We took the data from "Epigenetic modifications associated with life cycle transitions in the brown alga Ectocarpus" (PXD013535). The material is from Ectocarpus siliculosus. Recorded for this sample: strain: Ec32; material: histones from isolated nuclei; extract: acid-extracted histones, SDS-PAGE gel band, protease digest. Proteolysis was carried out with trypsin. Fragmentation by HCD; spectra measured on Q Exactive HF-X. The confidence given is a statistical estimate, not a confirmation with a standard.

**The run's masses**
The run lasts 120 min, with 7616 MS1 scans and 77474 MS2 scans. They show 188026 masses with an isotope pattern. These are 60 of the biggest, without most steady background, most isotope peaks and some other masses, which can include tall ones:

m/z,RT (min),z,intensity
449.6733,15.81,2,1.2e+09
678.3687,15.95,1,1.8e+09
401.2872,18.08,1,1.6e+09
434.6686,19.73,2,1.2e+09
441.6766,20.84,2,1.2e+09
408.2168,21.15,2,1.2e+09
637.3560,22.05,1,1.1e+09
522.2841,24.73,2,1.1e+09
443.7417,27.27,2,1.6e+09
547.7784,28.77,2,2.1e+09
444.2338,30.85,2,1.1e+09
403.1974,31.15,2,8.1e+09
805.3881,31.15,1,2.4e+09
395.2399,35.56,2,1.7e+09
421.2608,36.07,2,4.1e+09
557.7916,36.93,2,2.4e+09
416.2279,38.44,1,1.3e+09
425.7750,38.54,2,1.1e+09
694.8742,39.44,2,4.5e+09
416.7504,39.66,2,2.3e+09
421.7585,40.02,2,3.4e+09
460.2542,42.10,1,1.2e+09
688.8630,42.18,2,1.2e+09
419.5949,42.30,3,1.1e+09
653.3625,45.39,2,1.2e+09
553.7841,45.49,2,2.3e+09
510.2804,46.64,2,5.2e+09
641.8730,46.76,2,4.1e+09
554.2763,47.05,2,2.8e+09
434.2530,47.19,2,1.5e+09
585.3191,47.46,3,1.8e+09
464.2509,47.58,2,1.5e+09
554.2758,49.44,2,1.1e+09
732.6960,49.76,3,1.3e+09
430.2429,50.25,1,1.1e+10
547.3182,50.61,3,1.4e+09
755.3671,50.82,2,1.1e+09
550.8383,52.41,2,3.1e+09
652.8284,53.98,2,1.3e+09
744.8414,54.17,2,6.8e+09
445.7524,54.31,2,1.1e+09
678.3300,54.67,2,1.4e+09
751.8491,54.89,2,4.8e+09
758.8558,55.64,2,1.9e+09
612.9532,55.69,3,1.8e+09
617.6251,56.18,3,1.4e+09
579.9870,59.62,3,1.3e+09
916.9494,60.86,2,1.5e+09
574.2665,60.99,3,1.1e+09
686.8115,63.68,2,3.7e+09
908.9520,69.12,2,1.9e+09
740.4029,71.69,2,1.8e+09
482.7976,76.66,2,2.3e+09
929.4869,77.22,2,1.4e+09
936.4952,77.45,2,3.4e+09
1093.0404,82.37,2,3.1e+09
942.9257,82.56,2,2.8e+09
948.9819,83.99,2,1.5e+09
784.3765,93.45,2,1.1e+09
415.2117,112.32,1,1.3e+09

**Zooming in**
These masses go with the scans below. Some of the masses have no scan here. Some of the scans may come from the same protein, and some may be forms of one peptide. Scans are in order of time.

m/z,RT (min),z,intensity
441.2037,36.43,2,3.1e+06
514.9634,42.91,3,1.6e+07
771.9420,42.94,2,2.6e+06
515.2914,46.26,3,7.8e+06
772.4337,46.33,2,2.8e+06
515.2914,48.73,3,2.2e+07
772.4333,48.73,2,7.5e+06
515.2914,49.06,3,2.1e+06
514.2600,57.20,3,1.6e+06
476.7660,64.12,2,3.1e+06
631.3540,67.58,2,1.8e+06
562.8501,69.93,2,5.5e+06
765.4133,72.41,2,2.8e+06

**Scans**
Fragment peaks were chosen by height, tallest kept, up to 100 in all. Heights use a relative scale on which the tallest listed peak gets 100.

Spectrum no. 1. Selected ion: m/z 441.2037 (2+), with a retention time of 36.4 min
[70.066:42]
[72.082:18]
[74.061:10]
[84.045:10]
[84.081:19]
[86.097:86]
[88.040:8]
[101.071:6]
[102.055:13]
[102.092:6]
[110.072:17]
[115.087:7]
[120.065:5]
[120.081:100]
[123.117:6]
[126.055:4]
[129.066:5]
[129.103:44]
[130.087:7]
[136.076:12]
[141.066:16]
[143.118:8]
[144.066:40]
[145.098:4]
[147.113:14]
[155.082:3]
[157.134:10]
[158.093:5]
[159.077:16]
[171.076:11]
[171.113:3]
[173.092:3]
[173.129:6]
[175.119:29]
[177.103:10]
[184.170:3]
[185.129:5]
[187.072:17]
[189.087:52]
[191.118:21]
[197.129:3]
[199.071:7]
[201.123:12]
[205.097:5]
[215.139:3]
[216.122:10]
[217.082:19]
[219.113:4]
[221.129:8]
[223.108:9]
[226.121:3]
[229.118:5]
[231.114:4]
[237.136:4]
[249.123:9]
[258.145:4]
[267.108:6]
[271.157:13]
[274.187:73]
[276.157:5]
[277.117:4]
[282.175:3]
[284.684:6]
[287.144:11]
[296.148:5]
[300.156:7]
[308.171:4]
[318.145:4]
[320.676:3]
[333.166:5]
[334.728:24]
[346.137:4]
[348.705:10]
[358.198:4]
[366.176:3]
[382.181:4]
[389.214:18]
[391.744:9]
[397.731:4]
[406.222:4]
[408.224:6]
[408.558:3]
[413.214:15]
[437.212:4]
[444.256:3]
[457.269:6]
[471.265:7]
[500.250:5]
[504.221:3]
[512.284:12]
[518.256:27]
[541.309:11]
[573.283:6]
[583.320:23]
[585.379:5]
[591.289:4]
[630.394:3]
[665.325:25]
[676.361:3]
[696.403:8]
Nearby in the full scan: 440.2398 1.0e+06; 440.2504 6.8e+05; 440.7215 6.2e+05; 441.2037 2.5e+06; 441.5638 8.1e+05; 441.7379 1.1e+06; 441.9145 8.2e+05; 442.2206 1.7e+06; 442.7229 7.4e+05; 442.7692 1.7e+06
Marked peaks: y1 +R at 175.119, y2 +V at 274.187, y3 +D at 389.214, y4 +E at 518.256, y5 +F at 665.325, y5²⁺ at 333.166, b2 +DT at 217.082, y1-NH3 at 158.093, y4-H2O at 500.250, b2-H2O at 199.071, b3-H2O at 346.137, a1 at 88.040, a2 at 189.087, imm(V) at 72.082, imm(T) at 74.061, imm(E-H2O) at 84.045, imm(E) at 102.055, imm(F) at 120.081
Match: DTFEDVR
Estimated probability: 0.75

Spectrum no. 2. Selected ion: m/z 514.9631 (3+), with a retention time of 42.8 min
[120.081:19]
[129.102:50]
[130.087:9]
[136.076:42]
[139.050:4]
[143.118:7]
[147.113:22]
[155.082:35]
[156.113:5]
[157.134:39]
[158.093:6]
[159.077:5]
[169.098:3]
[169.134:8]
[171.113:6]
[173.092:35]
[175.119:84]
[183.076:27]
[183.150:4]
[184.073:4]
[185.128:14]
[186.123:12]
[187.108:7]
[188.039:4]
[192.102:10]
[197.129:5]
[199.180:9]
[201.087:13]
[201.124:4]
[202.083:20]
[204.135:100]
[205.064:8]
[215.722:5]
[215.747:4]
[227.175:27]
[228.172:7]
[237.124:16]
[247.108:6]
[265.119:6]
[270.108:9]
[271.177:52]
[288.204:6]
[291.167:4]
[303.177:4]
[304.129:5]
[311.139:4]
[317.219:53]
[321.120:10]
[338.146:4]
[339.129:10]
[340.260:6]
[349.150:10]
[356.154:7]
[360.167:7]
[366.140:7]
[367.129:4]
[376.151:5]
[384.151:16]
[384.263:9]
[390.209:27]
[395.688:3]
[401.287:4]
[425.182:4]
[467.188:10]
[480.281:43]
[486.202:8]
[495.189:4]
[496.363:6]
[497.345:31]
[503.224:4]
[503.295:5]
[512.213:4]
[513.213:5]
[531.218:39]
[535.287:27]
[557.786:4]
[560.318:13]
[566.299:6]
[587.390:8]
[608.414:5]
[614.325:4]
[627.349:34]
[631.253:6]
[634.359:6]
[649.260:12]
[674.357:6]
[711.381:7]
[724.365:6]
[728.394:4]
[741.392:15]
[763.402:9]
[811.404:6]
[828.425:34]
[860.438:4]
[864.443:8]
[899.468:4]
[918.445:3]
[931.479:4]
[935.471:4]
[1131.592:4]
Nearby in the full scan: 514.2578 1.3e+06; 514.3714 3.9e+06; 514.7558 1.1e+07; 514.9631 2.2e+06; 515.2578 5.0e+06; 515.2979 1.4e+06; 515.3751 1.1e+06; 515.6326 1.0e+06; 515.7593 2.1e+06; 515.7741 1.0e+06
Marked peaks: y1 +R at 175.119, y2 +Q at 303.177, y3 +S at 390.209, y4 +I at 503.295, y5 +G at 560.318, y6 +N at 674.357, y8 +FN at 935.471, y10 +PV at 1131.592, y10²⁺ at 566.299, b2 +AI at 185.128, b6 at 608.414, y1-NH3 at 158.093, y8-NH3 at 918.445, y10-NH3²⁺ at 557.786, a2 at 157.134, imm(F) at 120.081
Match: AIVKPVFNNGISQR
Estimated probability: 0.99
Probable co-eluting peptide: YTEVPFGSK, charge 2, m/z 514.26; its peaks: y1 at 147.113, b2 at 265.119, y3 at 291.167, y5 at 535.287, y6 at 634.359, y7 at 763.402, y8 at 864.443

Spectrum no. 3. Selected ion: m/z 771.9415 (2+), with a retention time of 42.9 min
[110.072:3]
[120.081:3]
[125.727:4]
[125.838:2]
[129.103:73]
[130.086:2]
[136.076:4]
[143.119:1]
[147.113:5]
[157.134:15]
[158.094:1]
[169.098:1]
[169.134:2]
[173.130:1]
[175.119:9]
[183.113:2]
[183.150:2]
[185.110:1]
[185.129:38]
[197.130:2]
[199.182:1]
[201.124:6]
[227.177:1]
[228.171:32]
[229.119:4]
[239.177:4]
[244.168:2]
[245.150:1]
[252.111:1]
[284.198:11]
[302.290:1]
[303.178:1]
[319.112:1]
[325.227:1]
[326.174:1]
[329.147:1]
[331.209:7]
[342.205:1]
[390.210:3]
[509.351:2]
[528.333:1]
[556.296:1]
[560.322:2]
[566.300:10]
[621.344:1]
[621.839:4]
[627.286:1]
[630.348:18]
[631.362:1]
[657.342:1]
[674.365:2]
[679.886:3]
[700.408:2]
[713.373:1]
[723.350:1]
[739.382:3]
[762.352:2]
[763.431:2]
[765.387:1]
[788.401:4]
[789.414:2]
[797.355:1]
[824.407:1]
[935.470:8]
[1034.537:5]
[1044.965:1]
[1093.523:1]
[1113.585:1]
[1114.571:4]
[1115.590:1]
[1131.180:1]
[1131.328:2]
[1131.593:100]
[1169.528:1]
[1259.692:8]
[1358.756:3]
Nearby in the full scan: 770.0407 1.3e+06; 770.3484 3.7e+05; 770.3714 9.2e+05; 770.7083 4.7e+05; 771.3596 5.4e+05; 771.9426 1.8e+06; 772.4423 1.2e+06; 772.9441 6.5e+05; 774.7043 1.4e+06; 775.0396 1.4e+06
Same neutral mass as scan 2, in a different charge state and at about the same time. Shared peaks include scan 2's y1, y2, y3, y5, y6, y8, y10 and y10²⁺.
Marked peaks: y1 +R at 175.119, y2 +Q at 303.178, y3 +S at 390.210, y5 +GI at 560.322, y6 +N at 674.365, y7 +N at 788.401, y8 +F at 935.470, y9 +V at 1034.537, y10 +P at 1131.593, y10²⁺ at 566.300, y11 +K at 1259.692, y11²⁺ at 630.348, y12 +V at 1358.756, y12²⁺ at 679.886, b2 +AI at 185.129, b3 +V at 284.198, b5 +KP at 509.351, y1-NH3 at 158.094, y10-H2O at 1113.585, y10-NH3 at 1114.571, y11-H2O²⁺ at 621.344, y11-NH3²⁺ at 621.839, a2 at 157.134, parent-NH3²⁺ at 763.431, int(PV-CO) at 169.134, int(IS-CO) at 173.130, int(IS-H2O) at 183.113, int(PV) at 197.130, int(IS) at 201.124, int(VK) at 228.171, int(VKP) at 325.227, imm(F) at 120.081
Match: AIVKPVFNNGISQR
Estimated probability: 0.99

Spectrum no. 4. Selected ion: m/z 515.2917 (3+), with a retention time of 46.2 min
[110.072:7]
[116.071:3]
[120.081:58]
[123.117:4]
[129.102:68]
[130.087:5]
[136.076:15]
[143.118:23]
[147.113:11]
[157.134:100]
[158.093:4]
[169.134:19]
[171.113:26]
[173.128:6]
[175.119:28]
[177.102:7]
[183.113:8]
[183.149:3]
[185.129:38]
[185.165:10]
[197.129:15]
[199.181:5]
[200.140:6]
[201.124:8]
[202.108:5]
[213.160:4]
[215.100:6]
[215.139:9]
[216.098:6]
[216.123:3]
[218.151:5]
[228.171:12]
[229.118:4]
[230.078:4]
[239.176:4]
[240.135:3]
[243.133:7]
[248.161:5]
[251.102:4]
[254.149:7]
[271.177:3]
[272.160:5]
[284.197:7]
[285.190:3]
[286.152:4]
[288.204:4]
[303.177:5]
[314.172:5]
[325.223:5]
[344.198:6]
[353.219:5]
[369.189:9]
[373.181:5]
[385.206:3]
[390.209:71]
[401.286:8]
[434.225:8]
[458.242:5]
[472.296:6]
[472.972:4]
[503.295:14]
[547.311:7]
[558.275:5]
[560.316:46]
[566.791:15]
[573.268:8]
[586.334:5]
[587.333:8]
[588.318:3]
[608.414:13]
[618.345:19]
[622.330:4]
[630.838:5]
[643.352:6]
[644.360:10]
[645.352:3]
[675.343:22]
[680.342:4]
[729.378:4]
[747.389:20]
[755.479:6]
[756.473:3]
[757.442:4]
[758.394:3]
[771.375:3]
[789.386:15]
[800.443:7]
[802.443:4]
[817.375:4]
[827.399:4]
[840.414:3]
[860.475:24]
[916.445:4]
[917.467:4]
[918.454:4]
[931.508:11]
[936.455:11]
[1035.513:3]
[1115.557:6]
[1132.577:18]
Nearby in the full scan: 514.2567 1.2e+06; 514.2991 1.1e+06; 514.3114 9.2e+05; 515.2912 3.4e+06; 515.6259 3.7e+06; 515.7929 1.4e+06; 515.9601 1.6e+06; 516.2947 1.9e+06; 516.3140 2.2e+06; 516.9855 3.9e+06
Relative to scan 3, the neutral mass is about 0.98 Da heavier. Recurring here: that scan's b2, b3, y1, y2, y3 and y5. Moved by the same mass, divided by the ion's charge: that scan's y6 to 675.343, y7 to 789.386, y8 to 936.455, y10 to 1132.577, y10²⁺ to 566.791.
Marked peaks: y1 +R at 175.119, y2 +Q at 303.177, y3 +S at 390.209, y4 +I at 503.295, y5 +G at 560.316, y6 +N[Deamidated] at 675.343, y7 +N at 789.386, y8 +F at 936.455, y10 +PV at 1132.577, y10²⁺ at 566.791, y11²⁺ +K at 630.838, b2 +AI at 185.129, b3 +V at 284.197, b6 +KPV at 608.414, b7 +F at 755.479, y1-NH3 at 158.093, y2-NH3 at 286.152, y3-NH3 at 373.181, y7-H2O at 771.375, y10-NH3 at 1115.557, y10-NH3²⁺ at 558.275, y11-NH3²⁺ at 622.330, a2 at 157.134, int(GI-CO) at 143.118, int(PV-CO) at 169.134, int(GI) at 171.113, int(IS-CO) at 173.128, int(IS-H2O) at 183.113, int(IV-CO) at 185.165, int(PV) at 197.129, int(IS) at 201.124, int(IV) at 213.160, int(SQ) at 216.098, int(VK) at 228.171, int(NN[Deamidated]) at 230.078, int(VKP) at 325.223, int(PVF) at 344.198, int(PVFN) at 458.242, int(KPVF) at 472.296, int(PVFNN[Deamidated]) at 573.268, imm(F) at 120.081
Match: AIVKPVFNN[Deamidated]GISQR
Estimated probability: 0.99

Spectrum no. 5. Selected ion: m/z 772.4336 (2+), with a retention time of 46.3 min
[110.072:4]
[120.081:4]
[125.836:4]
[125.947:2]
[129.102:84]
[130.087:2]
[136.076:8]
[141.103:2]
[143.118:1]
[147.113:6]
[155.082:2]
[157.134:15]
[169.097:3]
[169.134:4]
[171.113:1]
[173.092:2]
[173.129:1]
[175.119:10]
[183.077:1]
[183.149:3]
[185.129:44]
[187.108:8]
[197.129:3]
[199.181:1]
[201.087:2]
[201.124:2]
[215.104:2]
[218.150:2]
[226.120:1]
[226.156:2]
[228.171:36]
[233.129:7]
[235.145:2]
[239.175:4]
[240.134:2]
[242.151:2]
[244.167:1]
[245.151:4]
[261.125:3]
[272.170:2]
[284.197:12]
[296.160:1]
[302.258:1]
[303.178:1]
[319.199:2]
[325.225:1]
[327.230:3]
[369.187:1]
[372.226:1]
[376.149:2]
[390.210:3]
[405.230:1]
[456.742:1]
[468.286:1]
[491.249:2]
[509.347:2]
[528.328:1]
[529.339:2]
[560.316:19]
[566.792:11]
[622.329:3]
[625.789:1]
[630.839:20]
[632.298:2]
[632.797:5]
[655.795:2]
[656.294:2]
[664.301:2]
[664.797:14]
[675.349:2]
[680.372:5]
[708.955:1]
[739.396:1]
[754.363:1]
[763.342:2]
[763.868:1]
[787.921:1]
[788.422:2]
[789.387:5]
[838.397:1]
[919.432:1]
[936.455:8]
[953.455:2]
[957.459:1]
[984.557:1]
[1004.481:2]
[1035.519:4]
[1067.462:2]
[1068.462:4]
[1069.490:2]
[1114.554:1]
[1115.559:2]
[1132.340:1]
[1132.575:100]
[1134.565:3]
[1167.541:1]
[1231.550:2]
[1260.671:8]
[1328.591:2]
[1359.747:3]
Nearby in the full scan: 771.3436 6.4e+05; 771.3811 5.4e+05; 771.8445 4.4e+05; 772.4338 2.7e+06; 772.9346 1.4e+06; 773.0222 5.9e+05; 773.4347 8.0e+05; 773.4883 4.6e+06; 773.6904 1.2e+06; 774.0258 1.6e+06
Same neutral mass as scan 4, in a different charge state and at about the same time. Recurring here: that scan's y3, y5, y6, y7, y8, y10, y10²⁺ and y11²⁺.
Marked peaks: y1 +R at 175.119, y2 +Q at 303.178, y3 +S at 390.210, y5 +GI at 560.316, y6 +N[Deamidated] at 675.349, y7 +N at 789.387, y8 +F at 936.455, y9 +V at 1035.519, y10 +P at 1132.575, y10²⁺ at 566.792, y11 +K at 1260.671, y11²⁺ at 630.839, y12 +V at 1359.747, y12²⁺ at 680.372, b2 +AI at 185.129, b3 +V at 284.197, b5 +KP at 509.347, b9 at 984.557, y8-NH3 at 919.432, y10-NH3 at 1115.559, y11-NH3²⁺ at 622.329, a2 at 157.134, int(GI-CO) at 143.118, int(PV-CO) at 169.134, int(GI) at 171.113, int(IS-CO) at 173.129, int(PV) at 197.129, int(IS) at 201.124, int(KP) at 226.156, int(VK) at 228.171, int(VKP) at 325.225, imm(F) at 120.081
Match: AIVKPVFNN[Deamidated]GISQR
Estimated probability: 0.99

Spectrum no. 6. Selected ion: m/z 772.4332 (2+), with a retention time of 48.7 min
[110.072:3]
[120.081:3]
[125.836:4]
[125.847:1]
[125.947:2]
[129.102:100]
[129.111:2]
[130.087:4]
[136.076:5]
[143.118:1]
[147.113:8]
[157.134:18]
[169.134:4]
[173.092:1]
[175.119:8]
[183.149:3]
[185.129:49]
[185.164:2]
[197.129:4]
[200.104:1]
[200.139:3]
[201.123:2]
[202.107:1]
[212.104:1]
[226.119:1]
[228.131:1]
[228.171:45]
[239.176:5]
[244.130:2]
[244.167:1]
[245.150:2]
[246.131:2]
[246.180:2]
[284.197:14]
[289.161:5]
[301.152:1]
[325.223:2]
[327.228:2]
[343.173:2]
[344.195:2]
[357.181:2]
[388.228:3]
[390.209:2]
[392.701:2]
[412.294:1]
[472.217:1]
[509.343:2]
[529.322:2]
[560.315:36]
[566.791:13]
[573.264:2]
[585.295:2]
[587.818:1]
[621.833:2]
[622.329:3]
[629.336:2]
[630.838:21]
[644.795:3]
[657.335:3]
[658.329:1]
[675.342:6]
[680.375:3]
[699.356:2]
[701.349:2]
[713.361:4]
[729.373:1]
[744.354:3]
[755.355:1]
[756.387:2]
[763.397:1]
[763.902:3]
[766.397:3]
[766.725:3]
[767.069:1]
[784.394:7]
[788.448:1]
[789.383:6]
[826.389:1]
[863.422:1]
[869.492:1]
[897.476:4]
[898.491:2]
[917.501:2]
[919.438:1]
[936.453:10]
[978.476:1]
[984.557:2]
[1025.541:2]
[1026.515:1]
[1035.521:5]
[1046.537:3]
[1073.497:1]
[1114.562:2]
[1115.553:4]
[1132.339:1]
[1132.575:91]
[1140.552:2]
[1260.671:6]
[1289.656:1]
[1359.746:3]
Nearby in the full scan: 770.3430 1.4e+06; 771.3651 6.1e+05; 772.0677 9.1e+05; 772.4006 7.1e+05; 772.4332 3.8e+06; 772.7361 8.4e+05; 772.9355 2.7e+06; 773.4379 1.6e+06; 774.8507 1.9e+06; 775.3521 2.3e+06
Same precursor as scan 5, but 2 min later. Recurring here: that scan's y8, y9, y10, y10²⁺, y11, y11²⁺, y12 and y12²⁺.
Marked peaks: y1 +R at 175.119, y3 +SQ at 390.209, y5 +GI at 560.315, y6 +N[Deamidated] at 675.342, y7 +N at 789.383, y8 +F at 936.453, y9 +V at 1035.521, y10 +P at 1132.575, y10²⁺ at 566.791, y11 +K at 1260.671, y11²⁺ at 630.838, y12 +V at 1359.746, y12²⁺ at 680.375, b2 +AI at 185.129, b3 +V at 284.197, b4 +K at 412.294, b5 +P at 509.343, b9 at 984.557, y6-H2O at 657.335, y10-H2O at 1114.562, y10-NH3 at 1115.553, y11-H2O²⁺ at 621.833, y11-NH3²⁺ at 622.329, a2 at 157.134, int(PV-CO) at 169.134, int(PV) at 197.129, int(IS) at 201.123, int(VK) at 228.171, int(VKP) at 325.223, int(PVF) at 344.195, int(PVFNN[Deamidated]) at 573.264, imm(F) at 120.081
Match: AIVKPVFNN[Deamidated]GISQR
Estimated probability: 0.99

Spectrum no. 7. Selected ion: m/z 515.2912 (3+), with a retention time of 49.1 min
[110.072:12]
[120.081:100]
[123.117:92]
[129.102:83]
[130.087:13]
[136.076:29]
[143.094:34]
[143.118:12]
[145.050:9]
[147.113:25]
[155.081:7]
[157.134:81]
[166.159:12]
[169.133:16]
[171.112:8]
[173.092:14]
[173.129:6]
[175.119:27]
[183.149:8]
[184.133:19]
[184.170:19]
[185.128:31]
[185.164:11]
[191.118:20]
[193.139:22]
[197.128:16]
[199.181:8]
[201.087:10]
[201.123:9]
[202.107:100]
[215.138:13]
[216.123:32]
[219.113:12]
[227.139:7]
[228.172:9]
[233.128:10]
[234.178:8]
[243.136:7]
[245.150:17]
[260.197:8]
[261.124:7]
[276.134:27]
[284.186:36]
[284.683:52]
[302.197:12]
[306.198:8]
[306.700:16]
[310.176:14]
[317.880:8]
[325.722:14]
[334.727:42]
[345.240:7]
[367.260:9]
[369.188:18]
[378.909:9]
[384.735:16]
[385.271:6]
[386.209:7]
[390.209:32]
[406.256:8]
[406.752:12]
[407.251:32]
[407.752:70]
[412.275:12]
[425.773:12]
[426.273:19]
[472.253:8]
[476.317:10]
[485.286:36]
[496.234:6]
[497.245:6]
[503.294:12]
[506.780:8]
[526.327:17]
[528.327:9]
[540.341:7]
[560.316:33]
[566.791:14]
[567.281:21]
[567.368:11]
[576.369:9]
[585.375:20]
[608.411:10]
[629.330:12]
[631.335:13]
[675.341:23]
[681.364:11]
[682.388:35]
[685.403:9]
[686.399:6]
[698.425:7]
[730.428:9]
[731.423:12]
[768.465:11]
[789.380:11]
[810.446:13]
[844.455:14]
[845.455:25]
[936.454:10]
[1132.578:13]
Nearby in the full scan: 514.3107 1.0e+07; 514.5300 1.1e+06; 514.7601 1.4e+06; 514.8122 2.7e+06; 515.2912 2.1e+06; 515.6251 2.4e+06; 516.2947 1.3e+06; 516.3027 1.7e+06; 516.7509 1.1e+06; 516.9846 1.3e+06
Same neutral mass as scan 6, at another charge and at about the same time. The peaks in common include that scan's y1, y3, y5, y6, y7, y8, y10 and y10²⁺.
Marked peaks: y1 +R at 175.119, y3 +SQ at 390.209, y4 +I at 503.294, y5 +G at 560.316, y6 +N[Deamidated] at 675.341, y7 +N at 789.380, y8 +F at 936.454, y10 +PV at 1132.578, y10²⁺ at 566.791, b2 +AI at 185.128, b6 at 608.411, y4-H2O at 485.286, a2 at 157.134, imm(F) at 120.081
Match: AIVKPVFNN[Deamidated]GISQR
Estimated probability: 0.98

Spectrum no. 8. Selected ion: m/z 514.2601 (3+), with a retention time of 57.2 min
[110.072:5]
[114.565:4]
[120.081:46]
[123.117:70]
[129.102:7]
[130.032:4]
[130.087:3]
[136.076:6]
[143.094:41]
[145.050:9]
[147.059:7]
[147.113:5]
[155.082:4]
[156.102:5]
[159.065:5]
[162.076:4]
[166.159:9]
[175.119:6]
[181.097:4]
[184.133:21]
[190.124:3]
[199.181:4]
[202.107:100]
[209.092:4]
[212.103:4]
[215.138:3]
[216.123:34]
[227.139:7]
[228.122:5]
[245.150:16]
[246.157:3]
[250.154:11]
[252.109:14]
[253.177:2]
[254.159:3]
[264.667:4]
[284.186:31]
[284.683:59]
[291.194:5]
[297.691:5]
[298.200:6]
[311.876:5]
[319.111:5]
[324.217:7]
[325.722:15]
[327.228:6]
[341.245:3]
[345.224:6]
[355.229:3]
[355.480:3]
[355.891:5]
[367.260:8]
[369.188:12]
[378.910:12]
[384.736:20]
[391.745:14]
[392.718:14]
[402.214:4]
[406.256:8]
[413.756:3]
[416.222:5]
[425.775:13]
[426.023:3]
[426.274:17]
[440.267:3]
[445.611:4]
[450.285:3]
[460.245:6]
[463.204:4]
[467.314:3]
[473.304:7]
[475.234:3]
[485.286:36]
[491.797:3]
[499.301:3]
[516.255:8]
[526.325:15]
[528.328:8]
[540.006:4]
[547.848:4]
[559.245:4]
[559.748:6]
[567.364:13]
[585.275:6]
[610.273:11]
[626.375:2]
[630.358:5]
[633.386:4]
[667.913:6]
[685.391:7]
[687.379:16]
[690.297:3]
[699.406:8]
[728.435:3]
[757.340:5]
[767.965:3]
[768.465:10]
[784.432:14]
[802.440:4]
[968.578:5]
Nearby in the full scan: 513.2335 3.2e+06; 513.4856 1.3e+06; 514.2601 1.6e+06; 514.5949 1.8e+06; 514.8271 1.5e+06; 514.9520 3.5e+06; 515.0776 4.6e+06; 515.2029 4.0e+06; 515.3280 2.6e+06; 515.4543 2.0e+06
Marked peaks: y1 +R at 175.119, y2 +A at 246.157, y3 +V at 345.224, y6 +GID at 630.358, y7 +G at 687.379, y8 +P at 784.432, y8²⁺ at 392.718, b2 +HN at 252.109, b5 +PGG at 463.204, b6 +F at 610.273, b7 +F at 757.340, imm(H) at 110.072, imm(F) at 120.081
Match: HNPGGFFPGGIDVAR
Estimated probability: 0.99

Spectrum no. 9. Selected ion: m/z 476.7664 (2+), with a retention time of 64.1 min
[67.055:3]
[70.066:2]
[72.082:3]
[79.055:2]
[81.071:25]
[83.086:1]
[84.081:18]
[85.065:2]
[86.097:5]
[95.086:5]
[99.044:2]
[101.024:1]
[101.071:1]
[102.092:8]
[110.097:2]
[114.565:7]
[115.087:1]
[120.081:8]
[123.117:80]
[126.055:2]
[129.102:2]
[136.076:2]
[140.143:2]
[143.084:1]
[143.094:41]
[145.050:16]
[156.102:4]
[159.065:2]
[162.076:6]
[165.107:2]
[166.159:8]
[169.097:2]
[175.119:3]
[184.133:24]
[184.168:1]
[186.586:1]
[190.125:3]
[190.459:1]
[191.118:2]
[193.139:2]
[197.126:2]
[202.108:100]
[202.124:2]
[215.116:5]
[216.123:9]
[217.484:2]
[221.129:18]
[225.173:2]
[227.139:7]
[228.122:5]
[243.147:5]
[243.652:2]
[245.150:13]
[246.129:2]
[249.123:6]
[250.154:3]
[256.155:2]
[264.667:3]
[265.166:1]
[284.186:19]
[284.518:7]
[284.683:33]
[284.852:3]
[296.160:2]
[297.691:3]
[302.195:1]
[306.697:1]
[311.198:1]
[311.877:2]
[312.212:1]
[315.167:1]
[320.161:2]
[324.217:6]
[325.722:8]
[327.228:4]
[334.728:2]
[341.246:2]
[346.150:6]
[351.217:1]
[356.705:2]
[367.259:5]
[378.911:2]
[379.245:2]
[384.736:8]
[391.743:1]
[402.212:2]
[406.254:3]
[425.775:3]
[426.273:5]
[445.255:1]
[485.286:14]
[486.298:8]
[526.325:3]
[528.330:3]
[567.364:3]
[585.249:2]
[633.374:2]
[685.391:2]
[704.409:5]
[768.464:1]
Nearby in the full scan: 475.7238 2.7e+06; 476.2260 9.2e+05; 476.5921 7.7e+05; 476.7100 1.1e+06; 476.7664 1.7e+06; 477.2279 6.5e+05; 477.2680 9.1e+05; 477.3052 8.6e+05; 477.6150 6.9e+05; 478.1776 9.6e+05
Marked peaks: y1 +R at 175.119, y4 +PLT at 486.298, y4²⁺ at 243.652, y5 +F at 633.374, y6 +A at 704.409, b2 +TF at 249.123, b3 +A at 320.161, a2 at 221.129, imm(P) at 70.066, imm(L/I) at 86.097, imm(F) at 120.081
Match: TFAFPLTR
Estimated probability: 0.90

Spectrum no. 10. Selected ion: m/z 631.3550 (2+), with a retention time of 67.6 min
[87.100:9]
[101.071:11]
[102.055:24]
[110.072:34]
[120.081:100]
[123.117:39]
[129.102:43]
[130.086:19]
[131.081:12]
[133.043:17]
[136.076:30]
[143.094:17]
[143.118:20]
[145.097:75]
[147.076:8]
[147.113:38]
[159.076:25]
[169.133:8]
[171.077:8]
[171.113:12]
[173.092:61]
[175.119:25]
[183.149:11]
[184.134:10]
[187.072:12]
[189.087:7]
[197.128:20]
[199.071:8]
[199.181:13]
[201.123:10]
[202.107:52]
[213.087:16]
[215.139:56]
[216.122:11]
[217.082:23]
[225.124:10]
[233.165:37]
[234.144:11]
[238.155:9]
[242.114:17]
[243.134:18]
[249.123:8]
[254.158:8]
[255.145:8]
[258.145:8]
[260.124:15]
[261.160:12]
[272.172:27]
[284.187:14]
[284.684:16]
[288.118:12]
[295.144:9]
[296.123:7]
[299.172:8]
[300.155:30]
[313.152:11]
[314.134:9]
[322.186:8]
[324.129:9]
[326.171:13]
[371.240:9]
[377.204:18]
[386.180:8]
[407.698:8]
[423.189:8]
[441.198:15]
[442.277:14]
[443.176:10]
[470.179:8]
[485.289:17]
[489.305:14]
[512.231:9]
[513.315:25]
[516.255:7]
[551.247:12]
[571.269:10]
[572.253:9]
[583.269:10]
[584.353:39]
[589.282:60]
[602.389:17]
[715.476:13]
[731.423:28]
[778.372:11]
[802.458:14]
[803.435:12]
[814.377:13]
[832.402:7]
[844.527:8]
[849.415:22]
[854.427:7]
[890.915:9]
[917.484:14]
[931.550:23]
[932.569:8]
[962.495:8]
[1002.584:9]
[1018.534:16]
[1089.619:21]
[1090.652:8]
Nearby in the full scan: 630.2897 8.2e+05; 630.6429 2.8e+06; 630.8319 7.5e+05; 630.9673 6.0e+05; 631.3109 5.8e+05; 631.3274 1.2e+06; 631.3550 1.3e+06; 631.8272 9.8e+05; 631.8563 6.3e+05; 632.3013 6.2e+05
Marked peaks: y1 +K at 147.113, y5 at 489.305, y6 +L at 602.389, y7 +I at 715.476, y8 +E at 844.527, y9 +S at 931.550, y10 +A at 1002.584, y11 +S at 1089.619, b2 +TA at 173.092, b3 +S at 260.124, y1-H2O at 129.102, y1-NH3 at 130.086, b3-H2O at 242.114, b4-H2O at 313.152, a2 at 145.097, imm(E) at 102.055
Match: TASASEILSAALK
Estimated probability: 0.99
Probable co-eluting peptide: ADLLANIAMDSK, charge 2, m/z 631.33; its peaks: b2 at 187.072, y2 at 234.144, b3 at 300.155, y5 at 551.247, y8 at 849.415, y9 at 962.495

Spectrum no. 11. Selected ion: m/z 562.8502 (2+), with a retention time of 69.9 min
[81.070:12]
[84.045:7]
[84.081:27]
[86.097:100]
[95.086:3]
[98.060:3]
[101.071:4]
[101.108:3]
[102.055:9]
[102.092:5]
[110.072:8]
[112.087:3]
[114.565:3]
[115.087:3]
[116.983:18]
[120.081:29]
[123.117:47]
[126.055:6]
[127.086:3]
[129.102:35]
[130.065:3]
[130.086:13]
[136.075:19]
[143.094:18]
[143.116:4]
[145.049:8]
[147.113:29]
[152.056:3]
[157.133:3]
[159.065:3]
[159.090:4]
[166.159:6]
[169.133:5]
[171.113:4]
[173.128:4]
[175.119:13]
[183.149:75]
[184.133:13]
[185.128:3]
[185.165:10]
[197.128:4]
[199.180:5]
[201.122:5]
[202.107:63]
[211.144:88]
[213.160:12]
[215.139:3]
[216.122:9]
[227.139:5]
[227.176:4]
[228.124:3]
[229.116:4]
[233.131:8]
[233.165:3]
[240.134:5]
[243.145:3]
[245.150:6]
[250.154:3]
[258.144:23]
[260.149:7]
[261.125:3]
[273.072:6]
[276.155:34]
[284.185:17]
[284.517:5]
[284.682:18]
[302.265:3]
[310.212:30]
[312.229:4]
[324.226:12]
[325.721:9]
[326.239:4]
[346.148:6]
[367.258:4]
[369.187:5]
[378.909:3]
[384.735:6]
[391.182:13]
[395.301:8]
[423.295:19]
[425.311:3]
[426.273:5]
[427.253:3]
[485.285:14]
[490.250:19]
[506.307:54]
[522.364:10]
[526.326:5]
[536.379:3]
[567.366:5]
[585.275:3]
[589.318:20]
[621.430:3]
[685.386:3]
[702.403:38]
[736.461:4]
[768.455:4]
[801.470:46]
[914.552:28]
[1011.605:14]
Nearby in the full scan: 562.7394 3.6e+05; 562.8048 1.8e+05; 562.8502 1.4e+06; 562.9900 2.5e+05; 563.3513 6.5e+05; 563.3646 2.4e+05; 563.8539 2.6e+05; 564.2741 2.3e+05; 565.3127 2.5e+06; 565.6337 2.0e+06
Marked peaks: y1 +K at 147.113, y2 +E at 276.155, y3 +D at 391.182, y4 +V at 490.250, y5 +V at 589.318, y6 +L at 702.403, y7 +V at 801.470, y8 +L at 914.552, y9 +P at 1011.605, y9²⁺ at 506.307, b2 +IP at 211.144, b3 +L at 324.226, b4 +V at 423.295, b5 +L at 536.379, y1-H2O at 129.102, y1-NH3 at 130.086, y2-H2O at 258.144, a2 at 183.149, a4 at 395.301, int(LV-CO) at 185.165, int(LV) at 213.160, int(PLV) at 310.212, int(VLV) at 312.229, int(LVLV) at 425.311, int(LVVD) at 427.253, int(PLVLV) at 522.364, int(PLVLVV) at 621.430, imm(E-H2O) at 84.045, imm(K-NH3) at 84.081, imm(L/I) at 86.097, imm(K) at 101.108, imm(E) at 102.055
Match: IPLVLVVDEK
Estimated probability: 0.99

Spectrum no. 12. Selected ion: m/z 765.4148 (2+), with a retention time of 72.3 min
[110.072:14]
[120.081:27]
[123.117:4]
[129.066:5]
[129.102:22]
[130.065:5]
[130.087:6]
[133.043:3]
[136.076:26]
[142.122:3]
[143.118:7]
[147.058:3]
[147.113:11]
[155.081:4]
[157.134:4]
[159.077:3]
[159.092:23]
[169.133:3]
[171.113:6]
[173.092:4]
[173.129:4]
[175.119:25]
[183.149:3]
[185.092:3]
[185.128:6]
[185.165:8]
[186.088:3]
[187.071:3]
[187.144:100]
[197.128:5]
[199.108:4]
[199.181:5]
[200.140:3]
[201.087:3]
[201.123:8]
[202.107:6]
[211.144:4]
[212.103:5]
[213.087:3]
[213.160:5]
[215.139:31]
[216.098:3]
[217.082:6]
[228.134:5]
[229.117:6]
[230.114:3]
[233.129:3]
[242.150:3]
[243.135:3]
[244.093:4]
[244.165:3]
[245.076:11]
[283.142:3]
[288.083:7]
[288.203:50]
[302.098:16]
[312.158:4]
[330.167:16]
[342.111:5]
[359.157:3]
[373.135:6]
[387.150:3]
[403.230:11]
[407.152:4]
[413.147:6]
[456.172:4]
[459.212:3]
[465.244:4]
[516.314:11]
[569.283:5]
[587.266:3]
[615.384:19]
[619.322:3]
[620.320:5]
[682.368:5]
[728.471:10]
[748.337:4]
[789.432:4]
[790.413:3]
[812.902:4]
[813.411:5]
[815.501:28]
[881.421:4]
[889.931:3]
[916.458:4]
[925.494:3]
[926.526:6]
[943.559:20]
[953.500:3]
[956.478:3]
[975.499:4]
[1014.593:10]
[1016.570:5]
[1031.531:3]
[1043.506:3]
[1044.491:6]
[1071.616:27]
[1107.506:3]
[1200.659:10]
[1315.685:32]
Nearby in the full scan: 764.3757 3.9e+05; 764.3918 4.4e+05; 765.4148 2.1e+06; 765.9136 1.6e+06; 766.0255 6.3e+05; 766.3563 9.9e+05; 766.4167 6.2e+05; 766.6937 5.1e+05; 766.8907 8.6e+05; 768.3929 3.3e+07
Marked peaks: y1 +R at 175.119, y2 +L at 288.203, y3 +D at 403.230, y4 +L at 516.314, y5 +V at 615.384, y6 +I at 728.471, y7 +S at 815.501, y8 +Q at 943.559, y9 +A at 1014.593, y10 +G at 1071.616, y11 +E at 1200.659, y12 +D at 1315.685, b2 +TI at 215.139, b3 +D at 330.167, b4 +E at 459.212, b6 +GA at 587.266, y8-NH3 at 926.526, b2-H2O at 197.128, b3-H2O at 312.158, a2 at 187.144, int(GA) at 129.066, int(EG-CO) at 159.077, int(SI-CO) at 173.129, int(IV-CO) at 185.165, int(EG) at 187.071, int(SI) at 201.123, int(IV) at 213.160, int(QS) at 216.098, int(DE-CO) at 217.082, int(ID) at 229.117, int(DE) at 245.076, int(DEG) at 302.098, int(DEGA) at 373.135
Match: TIDEGAQSIVLDLR
Estimated probability: 0.99

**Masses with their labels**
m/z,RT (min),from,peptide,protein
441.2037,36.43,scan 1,DTFEDVR (uncertain),"Carboxyl-terminal protease (D7G2Y9), if the peptide is right"
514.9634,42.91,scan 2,AIVKPVFNNGISQR,Chromatin target of PRMT1 protein C-terminal domain-containing protein (D7FLE1)
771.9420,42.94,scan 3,AIVKPVFNNGISQR,Chromatin target of PRMT1 protein C-terminal domain-containing protein (D7FLE1)
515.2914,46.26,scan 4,AIVKPVFNN[Deamidated]GISQR,Chromatin target of PRMT1 protein C-terminal domain-containing protein (D7FLE1)
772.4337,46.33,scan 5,AIVKPVFNN[Deamidated]GISQR,Chromatin target of PRMT1 protein C-terminal domain-containing protein (D7FLE1)
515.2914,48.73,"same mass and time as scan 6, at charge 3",AIVKPVFNN[Deamidated]GISQR,Chromatin target of PRMT1 protein C-terminal domain-containing protein (D7FLE1)
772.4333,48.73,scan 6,AIVKPVFNN[Deamidated]GISQR,Chromatin target of PRMT1 protein C-terminal domain-containing protein (D7FLE1)
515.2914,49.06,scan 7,AIVKPVFNN[Deamidated]GISQR,Chromatin target of PRMT1 protein C-terminal domain-containing protein (D7FLE1)
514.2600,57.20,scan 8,HNPGGFFPGGIDVAR,Carboxyl-terminal protease (D7G2Y9)
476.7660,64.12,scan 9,TFAFPLTR,Carboxyl-terminal protease (D7G2Y9)
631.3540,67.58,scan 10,TASASEILSAALK,Carboxyl-terminal protease (D7G2Y9)
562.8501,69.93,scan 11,IPLVLVVDEK,Carboxyl-terminal protease (D7G2Y9)
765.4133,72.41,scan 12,TIDEGAQSIVLDLR,Carboxyl-terminal protease (D7G2Y9)

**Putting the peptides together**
- Scans 8, 9, 10, 11 and 12: 5 peptides of Carboxyl-terminal protease (Esi_0049_0096, D7G2Y9). These scans cover residues 216-223, 266-294 and 327-349 of its 423 residues. Scan 1 may belong here too.